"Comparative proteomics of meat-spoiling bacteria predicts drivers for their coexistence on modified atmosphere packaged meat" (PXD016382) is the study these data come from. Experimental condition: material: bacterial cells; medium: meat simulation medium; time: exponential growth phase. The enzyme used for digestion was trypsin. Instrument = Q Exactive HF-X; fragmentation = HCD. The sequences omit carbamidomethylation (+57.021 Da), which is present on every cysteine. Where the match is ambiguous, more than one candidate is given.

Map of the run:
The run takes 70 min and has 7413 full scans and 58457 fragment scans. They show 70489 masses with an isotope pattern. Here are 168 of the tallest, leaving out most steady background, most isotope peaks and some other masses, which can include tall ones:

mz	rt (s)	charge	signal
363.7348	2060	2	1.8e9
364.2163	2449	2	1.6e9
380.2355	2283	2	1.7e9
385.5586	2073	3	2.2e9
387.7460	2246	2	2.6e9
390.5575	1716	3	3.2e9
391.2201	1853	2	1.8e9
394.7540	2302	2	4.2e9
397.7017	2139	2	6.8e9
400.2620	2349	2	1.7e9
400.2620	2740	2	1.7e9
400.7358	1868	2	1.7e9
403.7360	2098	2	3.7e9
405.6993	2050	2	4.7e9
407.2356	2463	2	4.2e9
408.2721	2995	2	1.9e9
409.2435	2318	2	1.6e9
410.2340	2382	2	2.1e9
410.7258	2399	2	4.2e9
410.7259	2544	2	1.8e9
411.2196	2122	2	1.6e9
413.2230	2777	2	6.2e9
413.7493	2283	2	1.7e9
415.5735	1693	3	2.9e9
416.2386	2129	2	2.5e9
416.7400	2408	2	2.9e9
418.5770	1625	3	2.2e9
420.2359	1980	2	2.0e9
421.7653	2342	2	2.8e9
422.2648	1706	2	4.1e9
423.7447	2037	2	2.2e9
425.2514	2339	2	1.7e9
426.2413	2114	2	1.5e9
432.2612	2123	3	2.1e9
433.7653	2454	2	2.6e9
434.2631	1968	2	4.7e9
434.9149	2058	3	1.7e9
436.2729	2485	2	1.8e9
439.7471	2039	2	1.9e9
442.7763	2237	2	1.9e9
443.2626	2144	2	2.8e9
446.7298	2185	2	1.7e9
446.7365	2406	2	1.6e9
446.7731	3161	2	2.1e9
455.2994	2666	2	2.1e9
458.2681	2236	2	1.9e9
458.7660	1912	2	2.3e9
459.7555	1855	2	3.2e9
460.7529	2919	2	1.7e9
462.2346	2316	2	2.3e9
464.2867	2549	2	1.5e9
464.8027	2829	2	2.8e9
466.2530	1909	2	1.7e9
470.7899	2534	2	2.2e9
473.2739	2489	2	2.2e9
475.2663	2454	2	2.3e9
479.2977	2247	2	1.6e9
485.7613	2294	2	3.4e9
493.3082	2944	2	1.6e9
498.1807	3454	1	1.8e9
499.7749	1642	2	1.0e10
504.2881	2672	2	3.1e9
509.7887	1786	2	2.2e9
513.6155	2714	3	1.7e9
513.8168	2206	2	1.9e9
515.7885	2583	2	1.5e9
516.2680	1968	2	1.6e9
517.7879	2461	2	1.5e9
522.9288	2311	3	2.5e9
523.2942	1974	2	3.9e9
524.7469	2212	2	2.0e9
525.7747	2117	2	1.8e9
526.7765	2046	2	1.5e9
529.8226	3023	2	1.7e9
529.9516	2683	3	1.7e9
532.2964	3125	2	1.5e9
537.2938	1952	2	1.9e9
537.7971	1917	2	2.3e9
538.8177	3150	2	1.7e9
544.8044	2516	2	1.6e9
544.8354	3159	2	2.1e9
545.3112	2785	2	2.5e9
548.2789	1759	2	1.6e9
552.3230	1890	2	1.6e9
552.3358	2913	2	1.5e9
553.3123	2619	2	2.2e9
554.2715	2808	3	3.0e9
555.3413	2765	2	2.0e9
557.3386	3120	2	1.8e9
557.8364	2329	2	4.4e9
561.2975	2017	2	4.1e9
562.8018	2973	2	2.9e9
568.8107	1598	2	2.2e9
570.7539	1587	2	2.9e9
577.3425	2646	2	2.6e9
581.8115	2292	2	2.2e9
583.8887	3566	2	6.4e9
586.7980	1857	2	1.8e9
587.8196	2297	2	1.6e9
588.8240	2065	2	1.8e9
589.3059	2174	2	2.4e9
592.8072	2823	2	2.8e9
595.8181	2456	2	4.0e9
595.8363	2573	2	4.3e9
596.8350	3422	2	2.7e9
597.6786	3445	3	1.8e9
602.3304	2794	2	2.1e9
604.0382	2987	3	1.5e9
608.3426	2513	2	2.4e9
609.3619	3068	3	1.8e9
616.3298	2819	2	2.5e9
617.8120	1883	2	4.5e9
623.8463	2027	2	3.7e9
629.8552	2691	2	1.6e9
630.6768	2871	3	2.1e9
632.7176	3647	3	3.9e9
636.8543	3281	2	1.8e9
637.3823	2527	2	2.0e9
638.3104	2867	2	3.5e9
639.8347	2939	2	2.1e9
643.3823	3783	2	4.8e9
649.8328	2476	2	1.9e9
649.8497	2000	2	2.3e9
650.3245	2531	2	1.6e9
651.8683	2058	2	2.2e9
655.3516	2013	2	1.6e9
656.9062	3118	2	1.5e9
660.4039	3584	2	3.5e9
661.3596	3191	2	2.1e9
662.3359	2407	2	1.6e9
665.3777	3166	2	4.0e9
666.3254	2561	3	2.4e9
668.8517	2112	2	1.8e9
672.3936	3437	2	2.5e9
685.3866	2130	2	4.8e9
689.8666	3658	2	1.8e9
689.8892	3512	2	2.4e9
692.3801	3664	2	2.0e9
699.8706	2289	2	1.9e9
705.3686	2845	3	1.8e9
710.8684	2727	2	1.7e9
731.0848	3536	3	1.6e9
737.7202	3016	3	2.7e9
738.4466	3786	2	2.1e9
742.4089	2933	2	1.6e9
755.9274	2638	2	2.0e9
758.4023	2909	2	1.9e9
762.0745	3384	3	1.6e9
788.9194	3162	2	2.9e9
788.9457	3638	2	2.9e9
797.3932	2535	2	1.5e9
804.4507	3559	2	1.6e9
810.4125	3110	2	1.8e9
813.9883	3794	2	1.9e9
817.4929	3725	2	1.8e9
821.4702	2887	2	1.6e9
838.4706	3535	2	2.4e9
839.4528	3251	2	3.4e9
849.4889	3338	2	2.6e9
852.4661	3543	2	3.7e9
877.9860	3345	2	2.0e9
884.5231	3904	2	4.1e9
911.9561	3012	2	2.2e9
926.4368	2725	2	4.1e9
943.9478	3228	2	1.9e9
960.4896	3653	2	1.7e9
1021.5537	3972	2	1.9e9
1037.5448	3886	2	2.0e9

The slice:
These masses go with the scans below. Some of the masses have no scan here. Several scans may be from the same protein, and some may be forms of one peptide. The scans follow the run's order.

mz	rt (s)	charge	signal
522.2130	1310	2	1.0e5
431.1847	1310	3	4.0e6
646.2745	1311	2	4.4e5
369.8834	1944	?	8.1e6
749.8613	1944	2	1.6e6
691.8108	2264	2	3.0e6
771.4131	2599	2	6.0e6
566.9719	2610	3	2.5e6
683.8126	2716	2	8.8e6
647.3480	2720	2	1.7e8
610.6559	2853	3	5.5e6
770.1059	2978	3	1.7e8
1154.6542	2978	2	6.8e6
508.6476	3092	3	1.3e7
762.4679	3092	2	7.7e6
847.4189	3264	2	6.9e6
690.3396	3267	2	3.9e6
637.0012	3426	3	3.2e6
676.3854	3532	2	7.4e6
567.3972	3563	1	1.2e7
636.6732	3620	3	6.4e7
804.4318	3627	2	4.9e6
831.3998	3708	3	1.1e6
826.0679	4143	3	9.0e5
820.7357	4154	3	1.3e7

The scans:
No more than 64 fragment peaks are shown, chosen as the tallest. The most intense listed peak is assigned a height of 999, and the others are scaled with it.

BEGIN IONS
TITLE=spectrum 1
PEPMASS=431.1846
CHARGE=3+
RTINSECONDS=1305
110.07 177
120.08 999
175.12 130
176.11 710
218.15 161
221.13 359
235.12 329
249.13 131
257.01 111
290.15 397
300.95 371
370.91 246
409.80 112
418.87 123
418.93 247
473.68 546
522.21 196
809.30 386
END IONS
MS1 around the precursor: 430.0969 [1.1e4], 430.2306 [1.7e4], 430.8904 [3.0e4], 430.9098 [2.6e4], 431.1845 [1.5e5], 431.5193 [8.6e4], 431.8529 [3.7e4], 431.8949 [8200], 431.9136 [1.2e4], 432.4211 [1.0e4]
Shortlist:
* FTPHSSDDDDR (0.90)
Labelled peaks:
110.07 imm H
120.08 imm F
175.12 y1
221.13 a2
235.12 internal PH
249.13 b2
290.15 y2
473.68 y8(2+)
522.21 y9(2+)
809.30 y7

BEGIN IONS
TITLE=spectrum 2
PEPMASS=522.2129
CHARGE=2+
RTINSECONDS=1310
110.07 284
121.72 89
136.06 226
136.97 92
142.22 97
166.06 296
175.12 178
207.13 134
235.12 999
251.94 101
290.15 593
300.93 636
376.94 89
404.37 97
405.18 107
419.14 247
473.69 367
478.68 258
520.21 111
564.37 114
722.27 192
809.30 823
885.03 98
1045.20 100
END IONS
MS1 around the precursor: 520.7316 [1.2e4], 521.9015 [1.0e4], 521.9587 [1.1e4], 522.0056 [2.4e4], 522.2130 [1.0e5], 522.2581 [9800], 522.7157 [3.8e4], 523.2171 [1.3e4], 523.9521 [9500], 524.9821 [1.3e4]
Against scan 1, this peptide measures about 248.12 Da lighter. The two peak together, so the shorter may have broken off the longer in the ion source. Recurring here: scan 1's y1, y2, y7 and y8(2+).
Shortlist:
* PHSSDDDDR (0.99)
Labelled peaks:
110.07 imm H
175.12 y1
207.13 a2
235.12 b2
290.15 y2
405.18 y3
473.69 y8(2+)
520.21 y4
722.27 y6
809.30 y7

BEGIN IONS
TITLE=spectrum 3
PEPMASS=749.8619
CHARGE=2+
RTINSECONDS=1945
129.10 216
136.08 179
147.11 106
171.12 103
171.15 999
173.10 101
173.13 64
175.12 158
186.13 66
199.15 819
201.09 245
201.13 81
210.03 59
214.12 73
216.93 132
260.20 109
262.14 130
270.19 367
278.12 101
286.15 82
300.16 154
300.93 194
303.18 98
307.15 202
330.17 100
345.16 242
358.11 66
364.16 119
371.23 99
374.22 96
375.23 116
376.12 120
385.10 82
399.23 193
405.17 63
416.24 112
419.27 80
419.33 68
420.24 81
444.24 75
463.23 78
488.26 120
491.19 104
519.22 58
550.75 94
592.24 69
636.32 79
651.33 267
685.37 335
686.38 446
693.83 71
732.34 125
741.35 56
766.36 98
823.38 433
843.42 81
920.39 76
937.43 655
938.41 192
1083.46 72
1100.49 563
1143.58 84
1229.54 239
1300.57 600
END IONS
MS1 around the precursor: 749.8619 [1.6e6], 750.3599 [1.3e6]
Shortlist:
* VVAEYNGDYNAQR (0.99)
Labelled peaks:
136.08 imm Y
171.12 internal VA
171.15 a2
173.10 internal AE-CO
175.12 y1
199.15 b2
201.09 internal AE
270.19 b3
278.12 internal YN
300.16 internal VAE
303.18 y2
364.16 internal AEY
371.23 a4
374.22 y3
399.23 b4
463.23 internal VAEY
488.26 y4
550.75 y9(2+)
651.33 y5
741.35 precursor-NH3(2+)
766.36 y6
823.38 y7
920.39 y8-NH3
937.43 y8
1083.46 y9-NH3
1100.49 y9
1229.54 y10
1300.57 y11

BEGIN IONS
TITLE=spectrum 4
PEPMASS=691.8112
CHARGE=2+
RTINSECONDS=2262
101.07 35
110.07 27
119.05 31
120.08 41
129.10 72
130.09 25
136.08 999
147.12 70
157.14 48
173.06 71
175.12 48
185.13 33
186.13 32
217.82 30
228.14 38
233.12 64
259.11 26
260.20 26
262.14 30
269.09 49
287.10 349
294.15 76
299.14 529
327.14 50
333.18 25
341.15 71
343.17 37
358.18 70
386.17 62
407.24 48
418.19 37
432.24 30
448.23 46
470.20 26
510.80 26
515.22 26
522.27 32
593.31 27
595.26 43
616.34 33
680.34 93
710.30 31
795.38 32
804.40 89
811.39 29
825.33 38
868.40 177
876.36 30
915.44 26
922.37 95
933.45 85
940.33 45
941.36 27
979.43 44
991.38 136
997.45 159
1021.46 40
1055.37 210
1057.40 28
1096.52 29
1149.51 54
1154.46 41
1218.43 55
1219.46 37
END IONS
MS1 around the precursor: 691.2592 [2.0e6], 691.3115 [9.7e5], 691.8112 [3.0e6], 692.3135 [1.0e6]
Shortlist:
* DGNVEGMSADIM(+15.99)K (0.99)
Labelled peaks:
129.10 y1-H2O
130.09 y1-NH3
147.12 y1
173.06 b2
259.11 a3
269.09 b3-H2O
287.10 b3
294.15 y2
343.17 internal NVE
358.18 a4
386.17 b4
407.24 y3
522.27 y4
593.31 y5
616.34 y6-CH4SO
680.34 y6
804.40 y8-CH4SO
811.39 y7
868.40 y8
933.45 y9-CH4SO
979.43 y9-H2O
997.45 y9
1096.52 y10

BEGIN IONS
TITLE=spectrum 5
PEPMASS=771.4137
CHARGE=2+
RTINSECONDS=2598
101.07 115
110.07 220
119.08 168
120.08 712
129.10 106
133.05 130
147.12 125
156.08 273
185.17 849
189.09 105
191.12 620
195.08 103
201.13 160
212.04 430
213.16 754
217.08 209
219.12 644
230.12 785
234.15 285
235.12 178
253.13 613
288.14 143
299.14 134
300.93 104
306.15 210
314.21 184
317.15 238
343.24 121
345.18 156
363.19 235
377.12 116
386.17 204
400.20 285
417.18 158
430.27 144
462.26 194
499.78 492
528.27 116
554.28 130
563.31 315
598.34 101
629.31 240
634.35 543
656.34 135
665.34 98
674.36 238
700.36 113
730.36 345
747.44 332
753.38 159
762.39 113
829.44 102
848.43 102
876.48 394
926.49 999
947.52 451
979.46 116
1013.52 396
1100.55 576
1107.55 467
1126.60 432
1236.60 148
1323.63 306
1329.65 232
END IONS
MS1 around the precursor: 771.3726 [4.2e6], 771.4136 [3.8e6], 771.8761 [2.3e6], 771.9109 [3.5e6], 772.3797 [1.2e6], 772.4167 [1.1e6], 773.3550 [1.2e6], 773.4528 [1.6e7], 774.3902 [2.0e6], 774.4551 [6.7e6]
Shortlist:
* IVTQSSPVTTQFPH (0.99)
Labelled peaks:
101.07 imm Q
110.07 imm H
120.08 imm F
156.08 y1
185.17 a2
213.16 b2
235.12 y2-H2O
253.13 y2
299.14 internal TQS-H2O
314.21 b3
317.15 internal TQS
400.20 y3
528.27 y4
629.31 y5
656.34 y12-H2O(2+)
665.34 y12(2+)
674.36 internal PVTTQF
730.36 y6
829.44 y7
926.49 y8
1013.52 y9
1100.55 y10

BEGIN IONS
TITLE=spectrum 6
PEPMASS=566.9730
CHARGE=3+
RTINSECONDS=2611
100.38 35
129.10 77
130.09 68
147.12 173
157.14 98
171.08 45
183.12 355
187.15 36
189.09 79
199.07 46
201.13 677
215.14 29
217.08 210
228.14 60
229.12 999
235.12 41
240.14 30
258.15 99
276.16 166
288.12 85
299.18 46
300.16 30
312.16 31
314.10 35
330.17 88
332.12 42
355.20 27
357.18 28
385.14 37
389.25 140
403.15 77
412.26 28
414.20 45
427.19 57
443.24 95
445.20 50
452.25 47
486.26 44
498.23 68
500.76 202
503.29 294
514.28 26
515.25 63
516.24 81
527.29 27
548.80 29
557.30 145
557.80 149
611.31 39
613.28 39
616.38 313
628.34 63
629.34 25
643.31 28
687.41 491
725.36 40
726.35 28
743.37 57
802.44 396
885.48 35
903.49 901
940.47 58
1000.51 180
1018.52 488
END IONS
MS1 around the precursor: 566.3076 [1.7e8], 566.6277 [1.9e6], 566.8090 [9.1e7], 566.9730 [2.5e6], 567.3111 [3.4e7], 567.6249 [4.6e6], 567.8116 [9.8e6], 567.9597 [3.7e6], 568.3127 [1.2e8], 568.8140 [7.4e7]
Shortlist:
* GIAVEDLQSAYKEFK isolated at M+1 (0.30)
Labelled peaks:
130.09 y1-NH3
147.12 y1
276.16 y4(2+)
452.25 b5-H2O
500.76 y8(2+)
557.30 y9(2+)
557.80 y9(2+) 13C
1000.51 y8

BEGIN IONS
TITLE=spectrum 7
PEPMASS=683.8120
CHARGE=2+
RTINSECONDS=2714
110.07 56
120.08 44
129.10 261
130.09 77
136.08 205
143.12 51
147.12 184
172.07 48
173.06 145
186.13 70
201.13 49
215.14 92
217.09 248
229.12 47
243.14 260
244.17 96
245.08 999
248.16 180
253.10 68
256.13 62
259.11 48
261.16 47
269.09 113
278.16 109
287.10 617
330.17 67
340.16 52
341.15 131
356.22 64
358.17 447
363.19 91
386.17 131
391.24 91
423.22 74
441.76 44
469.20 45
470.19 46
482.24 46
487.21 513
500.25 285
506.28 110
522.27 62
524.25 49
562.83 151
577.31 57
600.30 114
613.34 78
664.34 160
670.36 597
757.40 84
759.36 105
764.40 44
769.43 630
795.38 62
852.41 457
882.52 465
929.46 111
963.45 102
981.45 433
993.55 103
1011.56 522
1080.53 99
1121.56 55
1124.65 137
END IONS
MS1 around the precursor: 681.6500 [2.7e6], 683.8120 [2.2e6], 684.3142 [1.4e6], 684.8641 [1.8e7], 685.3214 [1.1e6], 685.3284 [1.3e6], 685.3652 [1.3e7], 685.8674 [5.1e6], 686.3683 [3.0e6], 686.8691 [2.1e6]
Relative to scan 4, this peptide measures about 16.00 Da lighter. The peaks in common include that scan's b2, b3, b4 and y1. Moved by the same mass: scan 4's y2 to 278.16, y3 to 391.24, y5 to 577.31, y6 to 664.34, y7 to 795.38.
Shortlist:
* DGNVEGMSADIMK (0.99)
Labelled peaks:
129.10 y1-H2O
130.09 y1-NH3
147.12 y1
173.06 b2
259.11 a3
269.09 b3-H2O
278.16 y2
287.10 b3
386.17 b4
391.24 y3
577.31 y5
664.34 y6
795.38 y7
852.41 y8
963.45 y9-H2O
981.45 y9
1080.53 y10

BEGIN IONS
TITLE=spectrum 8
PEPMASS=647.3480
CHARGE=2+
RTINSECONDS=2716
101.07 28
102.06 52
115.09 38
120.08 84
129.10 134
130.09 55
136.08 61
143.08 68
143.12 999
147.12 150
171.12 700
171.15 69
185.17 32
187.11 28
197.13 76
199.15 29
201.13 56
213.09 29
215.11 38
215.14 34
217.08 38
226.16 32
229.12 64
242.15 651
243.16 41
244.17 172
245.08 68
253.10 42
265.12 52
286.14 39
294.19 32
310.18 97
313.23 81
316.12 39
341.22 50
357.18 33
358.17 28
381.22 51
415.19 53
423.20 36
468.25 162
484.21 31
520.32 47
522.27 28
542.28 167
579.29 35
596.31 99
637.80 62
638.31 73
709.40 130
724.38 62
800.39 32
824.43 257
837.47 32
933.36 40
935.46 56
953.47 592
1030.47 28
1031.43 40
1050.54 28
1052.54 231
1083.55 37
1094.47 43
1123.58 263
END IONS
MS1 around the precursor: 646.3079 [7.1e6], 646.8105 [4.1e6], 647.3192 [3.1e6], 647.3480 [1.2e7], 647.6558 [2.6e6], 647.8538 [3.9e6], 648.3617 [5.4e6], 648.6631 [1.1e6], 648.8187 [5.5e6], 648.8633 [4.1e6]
Shortlist:
* GIAVEDLQSAYK (0.99)
Labelled peaks:
101.07 imm Q
102.06 imm E
129.10 y1-H2O
130.09 y1-NH3
136.08 imm Y
143.12 a2
147.12 y1
171.12 b2
201.13 internal VE-CO
217.08 internal ED-CO
229.12 internal VE
242.15 b3
245.08 internal ED
310.18 y2
313.23 a4
341.22 b4
357.18 internal DLQ
358.17 internal EDL
381.22 y3
415.19 internal AVED
468.25 y4
579.29 y5-NH3
596.31 y5
709.40 y6
824.43 y7
935.46 y8-H2O
953.47 y8
1052.54 y9
1123.58 y10

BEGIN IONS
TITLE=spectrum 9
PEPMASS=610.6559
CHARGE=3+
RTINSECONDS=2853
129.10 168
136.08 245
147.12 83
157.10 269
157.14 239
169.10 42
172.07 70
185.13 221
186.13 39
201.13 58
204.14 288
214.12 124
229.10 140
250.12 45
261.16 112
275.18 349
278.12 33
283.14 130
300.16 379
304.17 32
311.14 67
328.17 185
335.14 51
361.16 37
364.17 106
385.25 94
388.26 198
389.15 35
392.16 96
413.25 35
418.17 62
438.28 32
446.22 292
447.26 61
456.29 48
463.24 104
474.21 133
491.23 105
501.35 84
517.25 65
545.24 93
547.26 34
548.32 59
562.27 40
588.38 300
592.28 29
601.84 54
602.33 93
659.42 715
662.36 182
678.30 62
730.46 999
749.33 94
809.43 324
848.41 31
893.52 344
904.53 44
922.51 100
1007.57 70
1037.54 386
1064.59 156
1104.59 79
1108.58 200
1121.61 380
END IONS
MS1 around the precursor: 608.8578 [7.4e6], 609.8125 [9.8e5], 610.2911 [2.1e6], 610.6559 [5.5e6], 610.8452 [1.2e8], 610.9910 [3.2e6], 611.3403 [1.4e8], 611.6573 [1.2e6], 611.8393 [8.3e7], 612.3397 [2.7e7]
Shortlist: no peptide assigned

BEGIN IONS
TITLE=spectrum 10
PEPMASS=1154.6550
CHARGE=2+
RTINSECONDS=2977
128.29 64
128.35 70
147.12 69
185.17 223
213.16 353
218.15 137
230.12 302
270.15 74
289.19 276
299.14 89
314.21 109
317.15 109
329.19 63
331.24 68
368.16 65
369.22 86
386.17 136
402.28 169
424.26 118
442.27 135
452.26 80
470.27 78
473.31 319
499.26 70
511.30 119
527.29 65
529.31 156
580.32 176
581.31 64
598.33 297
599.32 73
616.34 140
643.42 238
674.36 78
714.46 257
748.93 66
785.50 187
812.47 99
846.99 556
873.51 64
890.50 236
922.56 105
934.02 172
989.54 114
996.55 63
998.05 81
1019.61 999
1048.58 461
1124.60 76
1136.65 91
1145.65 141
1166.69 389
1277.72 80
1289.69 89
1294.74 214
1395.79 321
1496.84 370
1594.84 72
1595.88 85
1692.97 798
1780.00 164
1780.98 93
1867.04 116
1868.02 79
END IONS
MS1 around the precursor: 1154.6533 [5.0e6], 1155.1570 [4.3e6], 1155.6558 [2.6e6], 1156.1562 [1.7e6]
Relative to scan 5, this peptide measures about 766.48 Da heavier. The peaks in common include scan 5's b2 and b3. Shifted by that mass: that scan's y1 to 922.56 (y10 here), y2 to 1019.61 (y11 here), y3 to 1166.69 (y12 here), y4 to 1294.74 (y13 here), y5 to 1395.79 (y14 here).
Shortlist:
* IVTQSSPVTTQFPHAAGIALAAK (0.99)
Labelled peaks:
147.12 y1
185.17 a2
213.16 b2
218.15 y2
230.12 internal TQ
289.19 y3
299.14 internal TQS-H2O
314.21 b3
317.15 internal TQS
329.19 internal VTQ
402.28 y4
424.26 b4-H2O
442.27 b4
473.31 y5
511.30 b5-H2O
527.29 internal PVTTQ
529.31 b5
598.33 b6-H2O
616.34 b6
643.42 y7
674.36 internal PVTTQF
714.46 y8
748.93 y15(2+)
785.50 y9
812.47 b8
846.99 y17(2+)
890.50 y18(2+)
922.56 y10
934.02 y19(2+)
989.54 y20-NH3(2+)
996.55 b10-H2O
998.05 y20(2+)
1019.61 y11
1048.58 y21(2+)
1124.60 b11-H2O
1145.65 precursor-H2O(2+)
1166.69 y12
1277.72 y13-NH3
1289.69 b12
1294.74 y13
1395.79 y14
1496.84 y15
1594.84 b15
1692.97 y17
1780.00 y18
1867.04 y19

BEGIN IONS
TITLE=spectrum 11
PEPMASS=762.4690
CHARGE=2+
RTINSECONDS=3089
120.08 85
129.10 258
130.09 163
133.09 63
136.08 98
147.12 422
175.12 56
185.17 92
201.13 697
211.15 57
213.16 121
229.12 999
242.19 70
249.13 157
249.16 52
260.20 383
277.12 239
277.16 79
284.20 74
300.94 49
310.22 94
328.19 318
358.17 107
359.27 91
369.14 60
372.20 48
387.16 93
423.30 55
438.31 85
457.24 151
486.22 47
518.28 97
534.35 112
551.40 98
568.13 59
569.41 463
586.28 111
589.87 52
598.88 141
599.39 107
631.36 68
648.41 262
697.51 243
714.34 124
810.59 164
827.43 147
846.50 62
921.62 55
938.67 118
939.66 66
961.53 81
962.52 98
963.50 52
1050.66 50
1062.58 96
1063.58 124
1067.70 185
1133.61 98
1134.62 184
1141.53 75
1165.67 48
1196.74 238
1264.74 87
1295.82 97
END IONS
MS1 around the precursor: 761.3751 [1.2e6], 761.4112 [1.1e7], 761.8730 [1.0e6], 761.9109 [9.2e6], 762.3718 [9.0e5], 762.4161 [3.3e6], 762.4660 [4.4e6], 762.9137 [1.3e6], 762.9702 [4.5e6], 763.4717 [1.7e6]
Shortlist:
* DIVEEQLKPLVIK (0.99)
Labelled peaks:
129.10 y1-H2O
130.09 y1-NH3
147.12 y1
185.17 internal IV-CO
201.13 a2
211.15 internal PL
213.16 internal IV
229.12 b2
242.19 y2-H2O
260.20 y2
310.22 internal PLV
328.19 b3
358.17 internal VEE
359.27 y3
369.14 internal EEQ-H2O
387.16 internal EEQ
423.30 internal PLVI
438.31 internal KPLV
457.24 b4
486.22 internal VEEQ
518.28 b9-NH3(2+)
534.35 y9(2+)
569.41 y5
586.28 b5
589.87 y10-H2O(2+)
598.88 y10(2+)
648.41 y11(2+)
697.51 y6
714.34 b6
810.59 y7
827.43 b7
921.62 y8-NH3
1050.66 y9-NH3
1067.70 y9
1165.67 b10
1196.74 y10
1264.74 b11
1295.82 y11

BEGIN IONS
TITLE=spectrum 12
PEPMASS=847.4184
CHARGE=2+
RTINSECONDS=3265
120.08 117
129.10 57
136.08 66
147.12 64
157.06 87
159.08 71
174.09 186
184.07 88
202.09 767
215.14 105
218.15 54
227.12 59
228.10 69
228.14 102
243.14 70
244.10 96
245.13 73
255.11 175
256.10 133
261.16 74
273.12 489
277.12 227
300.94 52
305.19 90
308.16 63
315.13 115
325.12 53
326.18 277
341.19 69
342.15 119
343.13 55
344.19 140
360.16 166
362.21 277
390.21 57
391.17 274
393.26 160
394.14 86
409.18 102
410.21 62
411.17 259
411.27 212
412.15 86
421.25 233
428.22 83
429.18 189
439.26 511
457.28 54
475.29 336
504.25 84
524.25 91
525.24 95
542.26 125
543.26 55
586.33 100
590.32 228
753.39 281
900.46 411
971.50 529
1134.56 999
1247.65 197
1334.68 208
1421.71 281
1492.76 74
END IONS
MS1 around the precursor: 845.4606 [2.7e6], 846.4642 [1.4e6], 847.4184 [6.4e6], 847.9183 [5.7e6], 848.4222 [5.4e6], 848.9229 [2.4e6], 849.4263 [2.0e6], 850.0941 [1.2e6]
Shortlist:
* NSASSIYAFYDLGSAK (0.99)
Labelled peaks:
120.08 imm F
129.10 y1-H2O
136.08 imm Y
147.12 y1
159.08 internal SA
174.09 a2
184.07 b2-H2O
202.09 b2
218.15 y2
245.13 a3
255.11 b3-H2O
256.10 b3-NH3
273.12 b3
305.19 y3
342.15 b4-H2O
343.13 b4-NH3
360.16 b4
362.21 y4
429.18 b5-H2O
475.29 y5
542.26 b6-H2O
590.32 y6
753.39 y7
900.46 y8
971.50 y9
1134.56 y10
1247.65 y11
1334.68 y12
1421.71 y13
1492.76 y14

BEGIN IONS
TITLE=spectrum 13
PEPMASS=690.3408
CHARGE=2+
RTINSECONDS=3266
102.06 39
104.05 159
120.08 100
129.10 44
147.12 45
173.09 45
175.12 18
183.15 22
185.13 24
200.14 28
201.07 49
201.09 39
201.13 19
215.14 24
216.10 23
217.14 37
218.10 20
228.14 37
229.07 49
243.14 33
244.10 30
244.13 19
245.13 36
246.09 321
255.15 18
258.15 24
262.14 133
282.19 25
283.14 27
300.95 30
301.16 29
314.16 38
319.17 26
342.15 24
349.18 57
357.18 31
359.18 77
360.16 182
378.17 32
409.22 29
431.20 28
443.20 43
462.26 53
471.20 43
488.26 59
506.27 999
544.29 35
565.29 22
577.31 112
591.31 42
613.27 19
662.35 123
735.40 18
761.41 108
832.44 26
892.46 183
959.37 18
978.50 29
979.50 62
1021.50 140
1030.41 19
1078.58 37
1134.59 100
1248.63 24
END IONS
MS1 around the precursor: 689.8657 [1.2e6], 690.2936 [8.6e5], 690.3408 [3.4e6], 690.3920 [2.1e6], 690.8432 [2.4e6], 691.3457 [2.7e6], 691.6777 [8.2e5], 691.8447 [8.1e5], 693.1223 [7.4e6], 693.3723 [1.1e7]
Shortlist:
* MNLEMVAELSDK (0.99)
Labelled peaks:
102.06 imm E
104.05 imm M
129.10 y1-H2O
147.12 y1
218.10 a2
229.07 b2-NH3
244.13 y2-H2O
246.09 b2
262.14 y2
342.15 b3-NH3
349.18 y3
357.18 internal NLE
359.18 b3
431.20 internal EMVA
462.26 y4
471.20 b4-NH3
591.31 y5
662.35 y6
761.41 y7
892.46 y8
1021.50 y9
1134.59 y10
1248.63 y11

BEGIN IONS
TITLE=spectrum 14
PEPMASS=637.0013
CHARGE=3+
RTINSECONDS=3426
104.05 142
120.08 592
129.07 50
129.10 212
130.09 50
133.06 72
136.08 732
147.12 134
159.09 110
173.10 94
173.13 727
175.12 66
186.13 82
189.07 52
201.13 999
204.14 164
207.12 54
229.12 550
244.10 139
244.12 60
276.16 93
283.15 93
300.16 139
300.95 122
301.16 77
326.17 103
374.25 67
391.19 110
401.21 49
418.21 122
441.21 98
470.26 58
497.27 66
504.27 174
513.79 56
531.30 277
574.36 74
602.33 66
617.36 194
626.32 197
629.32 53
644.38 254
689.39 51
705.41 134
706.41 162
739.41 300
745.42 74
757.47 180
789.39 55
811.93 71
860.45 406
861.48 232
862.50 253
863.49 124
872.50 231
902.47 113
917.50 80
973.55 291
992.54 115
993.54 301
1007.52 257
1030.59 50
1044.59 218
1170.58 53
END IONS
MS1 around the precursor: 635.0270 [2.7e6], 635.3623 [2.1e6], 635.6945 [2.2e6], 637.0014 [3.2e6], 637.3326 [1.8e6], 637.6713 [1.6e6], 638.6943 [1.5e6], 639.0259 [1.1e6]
Shortlist:
* GKDPLDIYFN(+0.98)QLLDEK (0.98)
Labelled peaks:
120.08 imm F
129.10 y1-H2O
130.09 y1-NH3
136.08 imm Y
147.12 y1
186.13 b2
276.16 y2
283.15 b3-H2O
301.16 b3
326.17 internal DPL
391.19 y3
441.21 internal DPLD
504.27 y4
602.33 internal PLDIY
617.36 y5
626.32 b6
739.41 b7
745.42 y6
860.45 y7
902.47 b8
1007.52 y8
1170.58 y9

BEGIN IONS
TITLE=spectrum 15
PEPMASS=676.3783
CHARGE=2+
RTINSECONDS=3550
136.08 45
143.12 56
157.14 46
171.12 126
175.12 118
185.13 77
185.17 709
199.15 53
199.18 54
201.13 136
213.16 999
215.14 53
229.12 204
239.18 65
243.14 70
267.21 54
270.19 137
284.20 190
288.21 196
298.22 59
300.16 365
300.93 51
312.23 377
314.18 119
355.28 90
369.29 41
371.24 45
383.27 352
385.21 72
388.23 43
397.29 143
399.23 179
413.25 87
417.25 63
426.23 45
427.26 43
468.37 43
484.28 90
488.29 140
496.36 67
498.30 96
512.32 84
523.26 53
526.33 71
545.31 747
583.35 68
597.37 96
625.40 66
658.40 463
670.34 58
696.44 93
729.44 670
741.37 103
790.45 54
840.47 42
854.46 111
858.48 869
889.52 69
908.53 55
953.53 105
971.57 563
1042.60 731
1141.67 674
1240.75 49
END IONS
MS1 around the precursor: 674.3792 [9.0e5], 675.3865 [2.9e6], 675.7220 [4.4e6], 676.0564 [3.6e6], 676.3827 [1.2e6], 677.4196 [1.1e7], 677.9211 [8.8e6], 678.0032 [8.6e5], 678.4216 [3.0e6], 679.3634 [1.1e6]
Shortlist:
* DLAVVLAFGM(+15.99)TAK (0.90)
Labelled peaks:
201.13 a2
229.12 b2
300.16 b3
399.23 b4
498.30 b5
523.26 y5
670.34 y6
741.37 y7
790.45 y8-CH4SO
854.46 y8
889.52 y9-CH4SO
953.53 y9

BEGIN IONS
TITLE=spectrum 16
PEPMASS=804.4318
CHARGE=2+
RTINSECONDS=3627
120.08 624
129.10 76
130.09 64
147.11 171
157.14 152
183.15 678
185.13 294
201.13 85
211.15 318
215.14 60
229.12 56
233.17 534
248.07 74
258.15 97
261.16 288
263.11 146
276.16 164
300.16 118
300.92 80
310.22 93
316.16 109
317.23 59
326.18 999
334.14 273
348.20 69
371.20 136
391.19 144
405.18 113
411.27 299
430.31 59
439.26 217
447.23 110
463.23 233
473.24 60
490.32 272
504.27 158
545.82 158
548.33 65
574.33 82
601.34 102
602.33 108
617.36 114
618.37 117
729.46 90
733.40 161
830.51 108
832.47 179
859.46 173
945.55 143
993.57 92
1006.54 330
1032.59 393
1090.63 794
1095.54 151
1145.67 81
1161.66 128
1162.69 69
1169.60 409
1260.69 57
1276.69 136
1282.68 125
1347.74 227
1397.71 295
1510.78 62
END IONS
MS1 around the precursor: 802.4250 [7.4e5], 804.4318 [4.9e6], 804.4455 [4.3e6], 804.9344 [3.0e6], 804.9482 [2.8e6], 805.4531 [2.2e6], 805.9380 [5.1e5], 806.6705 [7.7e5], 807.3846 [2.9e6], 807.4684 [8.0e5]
Relative to scan 14, this peptide measures about 301.13 Da lighter. The peaks in common include that scan's y1, y2, y3, y4 and y5.
Shortlist:
* PLDIYFNQLLDEK (0.99)
Labelled peaks:
120.08 imm F
129.10 y1-H2O
130.09 y1-NH3
147.11 y1
183.15 a2
201.13 internal LD-CO
211.15 b2
229.12 internal LD
258.15 y2-H2O
276.16 y2
326.18 b3
391.19 y3
411.27 a4
439.26 b4
504.27 y4
574.33 a5
602.33 b5
617.36 y5
859.46 y7
1006.54 y8
1169.60 y9
1282.68 y10
1397.71 y11

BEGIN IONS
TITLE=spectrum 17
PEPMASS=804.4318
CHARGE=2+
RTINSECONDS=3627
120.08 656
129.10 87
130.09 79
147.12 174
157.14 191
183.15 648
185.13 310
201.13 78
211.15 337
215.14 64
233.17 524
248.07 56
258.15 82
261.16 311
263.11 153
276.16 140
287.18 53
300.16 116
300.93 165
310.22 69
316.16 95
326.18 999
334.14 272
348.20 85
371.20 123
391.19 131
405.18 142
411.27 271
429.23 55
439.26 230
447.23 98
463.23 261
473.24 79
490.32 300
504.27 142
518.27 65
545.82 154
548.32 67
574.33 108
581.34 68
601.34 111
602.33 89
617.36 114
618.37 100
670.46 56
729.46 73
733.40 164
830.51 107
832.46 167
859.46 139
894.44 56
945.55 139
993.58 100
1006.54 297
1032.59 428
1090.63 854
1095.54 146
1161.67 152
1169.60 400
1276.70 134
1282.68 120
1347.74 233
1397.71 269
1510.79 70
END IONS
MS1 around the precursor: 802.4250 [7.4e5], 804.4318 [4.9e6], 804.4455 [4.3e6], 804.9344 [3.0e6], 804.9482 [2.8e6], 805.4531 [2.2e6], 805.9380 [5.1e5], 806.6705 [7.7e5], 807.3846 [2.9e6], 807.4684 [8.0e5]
Same precursor as scan 16 and at about the same time. Shared peaks include scan 16's y3, y4, y5, y7, y8, y9, y10 and y11.
Shortlist:
* PLDIYFNQLLDEK (0.99)
Labelled peaks:
120.08 imm F
129.10 y1-H2O
130.09 y1-NH3
147.12 y1
183.15 a2
211.15 b2
258.15 y2-H2O
276.16 y2
326.18 b3
391.19 y3
411.27 a4
439.26 b4
504.27 y4
574.33 a5
602.33 b5
617.36 y5
859.46 y7
1006.54 y8
1169.60 y9
1282.68 y10
1397.71 y11
1510.79 y12

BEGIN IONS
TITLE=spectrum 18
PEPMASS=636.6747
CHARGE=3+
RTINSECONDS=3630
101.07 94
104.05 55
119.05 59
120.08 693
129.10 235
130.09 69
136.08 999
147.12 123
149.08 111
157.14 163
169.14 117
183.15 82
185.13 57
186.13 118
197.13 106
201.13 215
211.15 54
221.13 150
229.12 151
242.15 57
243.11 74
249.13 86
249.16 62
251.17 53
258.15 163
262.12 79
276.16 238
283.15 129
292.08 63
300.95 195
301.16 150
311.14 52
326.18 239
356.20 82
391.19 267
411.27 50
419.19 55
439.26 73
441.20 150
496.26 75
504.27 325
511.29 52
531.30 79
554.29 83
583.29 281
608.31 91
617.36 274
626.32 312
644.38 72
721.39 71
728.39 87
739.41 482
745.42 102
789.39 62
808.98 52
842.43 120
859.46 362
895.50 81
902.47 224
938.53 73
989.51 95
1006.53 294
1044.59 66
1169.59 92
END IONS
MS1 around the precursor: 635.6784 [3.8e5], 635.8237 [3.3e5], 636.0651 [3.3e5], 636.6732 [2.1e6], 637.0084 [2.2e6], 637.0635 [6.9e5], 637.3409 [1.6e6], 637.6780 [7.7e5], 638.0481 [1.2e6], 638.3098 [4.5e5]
Relative to scan 14, the neutral mass is about 0.98 Da lighter. Shared peaks include scan 14's b7, b8, y1, y2, y3, y4, y5 and y6. Shifted by that mass: that scan's y7 to 859.46, y8 to 1006.53, y9 to 1169.59.
Shortlist:
* GKDPLDIYFNQLLDEK (0.99)
Labelled peaks:
101.07 imm Q
120.08 imm F
129.10 y1-H2O
130.09 y1-NH3
136.08 imm Y
147.12 y1
183.15 internal PL-CO
186.13 b2
201.13 internal LD-CO
211.15 internal PL
229.12 internal LD
242.15 internal QL
243.11 internal NQ
258.15 y2-H2O
262.12 internal FN
276.16 y2
283.15 b3-H2O
301.16 b3
311.14 internal YF
326.18 internal DPL
391.19 y3
439.26 internal PLDI
441.20 internal DPLD
504.27 y4
511.29 b5
608.31 b6-H2O
617.36 y5
626.32 b6
721.39 b7-H2O
728.39 y6-NH3
739.41 b7
745.42 y6
842.43 y7-NH3
859.46 y7
902.47 b8
989.51 y8-NH3
1006.53 y8
1169.59 y9

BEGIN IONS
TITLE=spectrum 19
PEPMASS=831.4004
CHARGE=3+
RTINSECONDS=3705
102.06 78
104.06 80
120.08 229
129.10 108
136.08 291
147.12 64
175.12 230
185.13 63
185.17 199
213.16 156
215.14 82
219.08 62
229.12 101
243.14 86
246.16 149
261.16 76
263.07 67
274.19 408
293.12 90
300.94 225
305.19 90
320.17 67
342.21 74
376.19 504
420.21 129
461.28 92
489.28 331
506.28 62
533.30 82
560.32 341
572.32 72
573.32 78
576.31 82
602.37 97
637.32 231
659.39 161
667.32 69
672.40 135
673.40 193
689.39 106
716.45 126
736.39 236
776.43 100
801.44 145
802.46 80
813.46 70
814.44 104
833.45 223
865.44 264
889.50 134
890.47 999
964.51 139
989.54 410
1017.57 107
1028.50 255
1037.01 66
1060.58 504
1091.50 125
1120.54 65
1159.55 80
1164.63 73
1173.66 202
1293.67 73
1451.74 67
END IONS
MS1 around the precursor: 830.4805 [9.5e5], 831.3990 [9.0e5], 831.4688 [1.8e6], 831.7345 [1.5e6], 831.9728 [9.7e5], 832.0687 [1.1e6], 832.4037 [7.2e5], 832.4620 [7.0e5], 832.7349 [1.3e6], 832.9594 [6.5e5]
Shortlist:
* DM(+15.99)ELDKETLLEMYEVMLM(+15.99)AR (0.95)
Labelled peaks:
102.06 imm E
104.06 imm M
136.08 imm Y
175.12 y1
246.16 y2
263.07 b2
506.28 y4
573.32 y5-CH4SO
637.32 y5
667.32 b11(2+)
736.39 y6
801.44 y7-CH4SO
865.44 y7
964.51 y8-CH4SO
1028.50 y8
1091.50 b9
1159.55 y9
Probable co-eluting peptide: IDFLLAVGGGSVIDGTK, 2+, precursor 831.47. Ions: y1 147.12, b2 229.12, y3 305.19, b3 376.19, y4 420.21, b4 489.28, y5 533.30, b5 602.37, b6 673.40, y8 776.43, y9 833.45, y10 890.47, y11 989.54, y12 1060.58, y13 1173.66

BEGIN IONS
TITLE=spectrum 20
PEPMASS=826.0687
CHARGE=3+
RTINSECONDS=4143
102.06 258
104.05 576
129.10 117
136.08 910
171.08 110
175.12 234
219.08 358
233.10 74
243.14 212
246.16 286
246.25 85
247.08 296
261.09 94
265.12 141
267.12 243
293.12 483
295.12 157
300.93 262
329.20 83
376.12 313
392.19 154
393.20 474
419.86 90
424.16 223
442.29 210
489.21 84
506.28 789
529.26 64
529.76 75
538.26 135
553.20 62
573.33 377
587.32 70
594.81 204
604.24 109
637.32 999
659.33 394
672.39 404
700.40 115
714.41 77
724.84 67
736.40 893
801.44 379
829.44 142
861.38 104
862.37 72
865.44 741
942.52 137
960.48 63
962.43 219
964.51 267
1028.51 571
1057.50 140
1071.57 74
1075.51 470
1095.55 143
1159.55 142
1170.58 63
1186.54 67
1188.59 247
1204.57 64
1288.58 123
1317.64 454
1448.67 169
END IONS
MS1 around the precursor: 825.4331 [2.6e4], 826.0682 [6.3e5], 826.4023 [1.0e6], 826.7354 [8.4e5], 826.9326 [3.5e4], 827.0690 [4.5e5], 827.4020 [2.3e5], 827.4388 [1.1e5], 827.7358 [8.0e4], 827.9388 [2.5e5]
Relative to scan 19, this peptide measures about 16.00 Da lighter. Recurring here: that scan's y1, y2, y4, y5, y6, y7, y8 and y9. Moved by the same mass, divided by the ion's charge: that scan's b2 to 247.08, b9 to 1075.51, b11(2+) to 659.33.
Shortlist:
* DMELDKETLLEMYEVMLM(+15.99)AR (0.99)
Labelled peaks:
102.06 imm E
104.05 imm M
136.08 imm Y
175.12 y1
219.08 a2
233.10 internal ME-CO
243.14 internal EL
246.16 y2
247.08 b2
261.09 internal ME
265.12 internal YE-CO
267.12 internal MY-CO
293.12 internal YE
295.12 internal MY
329.20 y3-CH4SO
376.12 b3
392.19 internal YEV
393.20 y3
424.16 internal EMY
442.29 y4-CH4SO
489.21 b4
506.28 y4
529.26 b9-H2O(2+)
529.76 b9-H2O(2+) 13C
538.26 b9(2+)
553.20 internal EMYE
573.33 y5-CH4SO
594.81 b10(2+)
604.24 b5
637.32 y5
659.33 b11(2+)
672.39 y6-CH4SO
724.84 b12(2+)
736.40 y6
801.44 y7-CH4SO
861.38 b7
865.44 y7
962.43 b8
964.51 y8-CH4SO
1028.51 y8
1057.50 b9-H2O
1075.51 b9
1095.55 y9-CH4SO
1159.55 y9
1170.58 b10-H2O
1188.59 b10
1317.64 b11
1448.67 b12

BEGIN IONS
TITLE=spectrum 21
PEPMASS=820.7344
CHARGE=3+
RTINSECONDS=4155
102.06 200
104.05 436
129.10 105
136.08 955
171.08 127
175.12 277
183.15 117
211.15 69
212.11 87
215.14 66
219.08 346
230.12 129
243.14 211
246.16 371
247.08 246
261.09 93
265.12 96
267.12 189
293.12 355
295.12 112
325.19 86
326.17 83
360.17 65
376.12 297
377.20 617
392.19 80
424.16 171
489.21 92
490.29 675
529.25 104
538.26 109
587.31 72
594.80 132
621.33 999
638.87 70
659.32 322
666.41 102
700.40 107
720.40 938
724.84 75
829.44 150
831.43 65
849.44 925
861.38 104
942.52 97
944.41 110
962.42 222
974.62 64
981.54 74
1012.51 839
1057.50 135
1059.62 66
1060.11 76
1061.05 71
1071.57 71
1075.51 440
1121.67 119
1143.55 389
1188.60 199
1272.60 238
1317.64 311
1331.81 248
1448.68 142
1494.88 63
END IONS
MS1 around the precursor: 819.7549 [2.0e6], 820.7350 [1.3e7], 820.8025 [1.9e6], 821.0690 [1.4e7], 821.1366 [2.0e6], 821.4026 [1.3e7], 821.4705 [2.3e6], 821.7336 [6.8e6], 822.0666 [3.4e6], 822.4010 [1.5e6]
Against scan 20, the neutral mass is about 16.00 Da lighter. Shared peaks include scan 20's b10, b10(2+), b11, b11(2+), b12, b12(2+), y1 and y2. Shifted by that mass: that scan's y3 to 377.20, y4 to 490.29, y5 to 621.33, y6 to 720.40, y7 to 849.44.
Shortlist:
* DMELDKETLLEMYEVMLMAR (0.99)
Labelled peaks:
102.06 imm E
104.05 imm M
136.08 imm Y
175.12 y1
215.14 internal TL
219.08 a2
243.14 internal EL
246.16 y2
247.08 b2
261.09 internal ME
265.12 internal YE-CO
267.12 internal MY-CO
293.12 internal YE
295.12 internal MY
360.17 y3-NH3
376.12 b3
377.20 y3
392.19 internal YEV
424.16 internal EMY
489.21 b4
490.29 y4
529.25 b9-H2O(2+)
538.26 b9(2+)
594.80 b10(2+)
621.33 y5
659.32 b11(2+)
720.40 y6
724.84 b12(2+)
831.43 y7-H2O
849.44 y7
861.38 b7
962.42 b8
1012.51 y8
1057.50 b9-H2O
1075.51 b9
1143.55 y9
1188.60 b10
1272.60 y10
1317.64 b11
1448.68 b12

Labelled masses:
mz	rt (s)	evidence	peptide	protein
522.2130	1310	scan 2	PHSSDDDDR	bkdAA
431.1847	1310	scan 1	FTPHSSDDDDR	bkdAA
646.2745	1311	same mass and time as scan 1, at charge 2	FTPHSSDDDDR	bkdAA
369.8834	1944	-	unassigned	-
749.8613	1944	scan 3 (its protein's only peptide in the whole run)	VVAEYNGDYNAQR	Polysaccharide biosynthesis protein (A0A1D2LGR3) (rests on one peptide)
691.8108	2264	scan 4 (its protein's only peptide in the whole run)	DGNVEGMSADIM(+15.99)K	csoR (rests on one peptide)
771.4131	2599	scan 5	IVTQSSPVTTQFPH	bkdAA
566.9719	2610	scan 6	GIAVEDLQSAYKEFK isolated at M+1 (only a guess)	Uncharacterized protein (A0A1D2K4H5), if the peptide is right
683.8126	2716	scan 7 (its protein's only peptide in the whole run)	DGNVEGMSADIMK	csoR (rests on one peptide)
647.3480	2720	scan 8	GIAVEDLQSAYK	Uncharacterized protein (A0A1D2K4H5)
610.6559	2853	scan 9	unassigned	-
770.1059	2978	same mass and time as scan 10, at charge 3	IVTQSSPVTTQFPHAAGIALAAK	bkdAA
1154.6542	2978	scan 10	IVTQSSPVTTQFPHAAGIALAAK	bkdAA
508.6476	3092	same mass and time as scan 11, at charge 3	DIVEEQLKPLVIK	dhaM
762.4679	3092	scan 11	DIVEEQLKPLVIK	dhaM
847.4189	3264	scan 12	NSASSIYAFYDLGSAK	dhaM
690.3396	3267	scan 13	MNLEMVAELSDK	dhaM
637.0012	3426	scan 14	GKDPLDIYFN(+0.98)QLLDEK	bkdAA
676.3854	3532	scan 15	DLAVVLAFGM(+15.99)TAK	bkdAA
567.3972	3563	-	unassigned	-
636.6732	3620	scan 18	GKDPLDIYFNQLLDEK	bkdAA
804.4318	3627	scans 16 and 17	PLDIYFNQLLDEK	bkdAA
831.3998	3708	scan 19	DM(+15.99)ELDKETLLEMYEVMLM(+15.99)AR	bkdAA
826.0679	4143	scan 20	DMELDKETLLEMYEVMLM(+15.99)AR	bkdAA
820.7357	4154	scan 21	DMELDKETLLEMYEVMLMAR	bkdAA

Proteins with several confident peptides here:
- Scans 1, 2, 5, 10, 14, 15, 16, 17, 18, 19, 20 and 21: 8 peptides of 2-oxoisovalerate dehydrogenase subunit alpha (bkdAA, A0A2X0QP21). These scans cover residues 15-34, 82-94, 125-147, 256-266 and 279-294 of its 343 residues.
- Scans 11, 12 and 13: 3 peptides of phosphoenolpyruvate--glycerone phosphotransferase (dhaM, A0A1D2K391). These scans cover residues 57-84 and 111-123 of its 123 residues.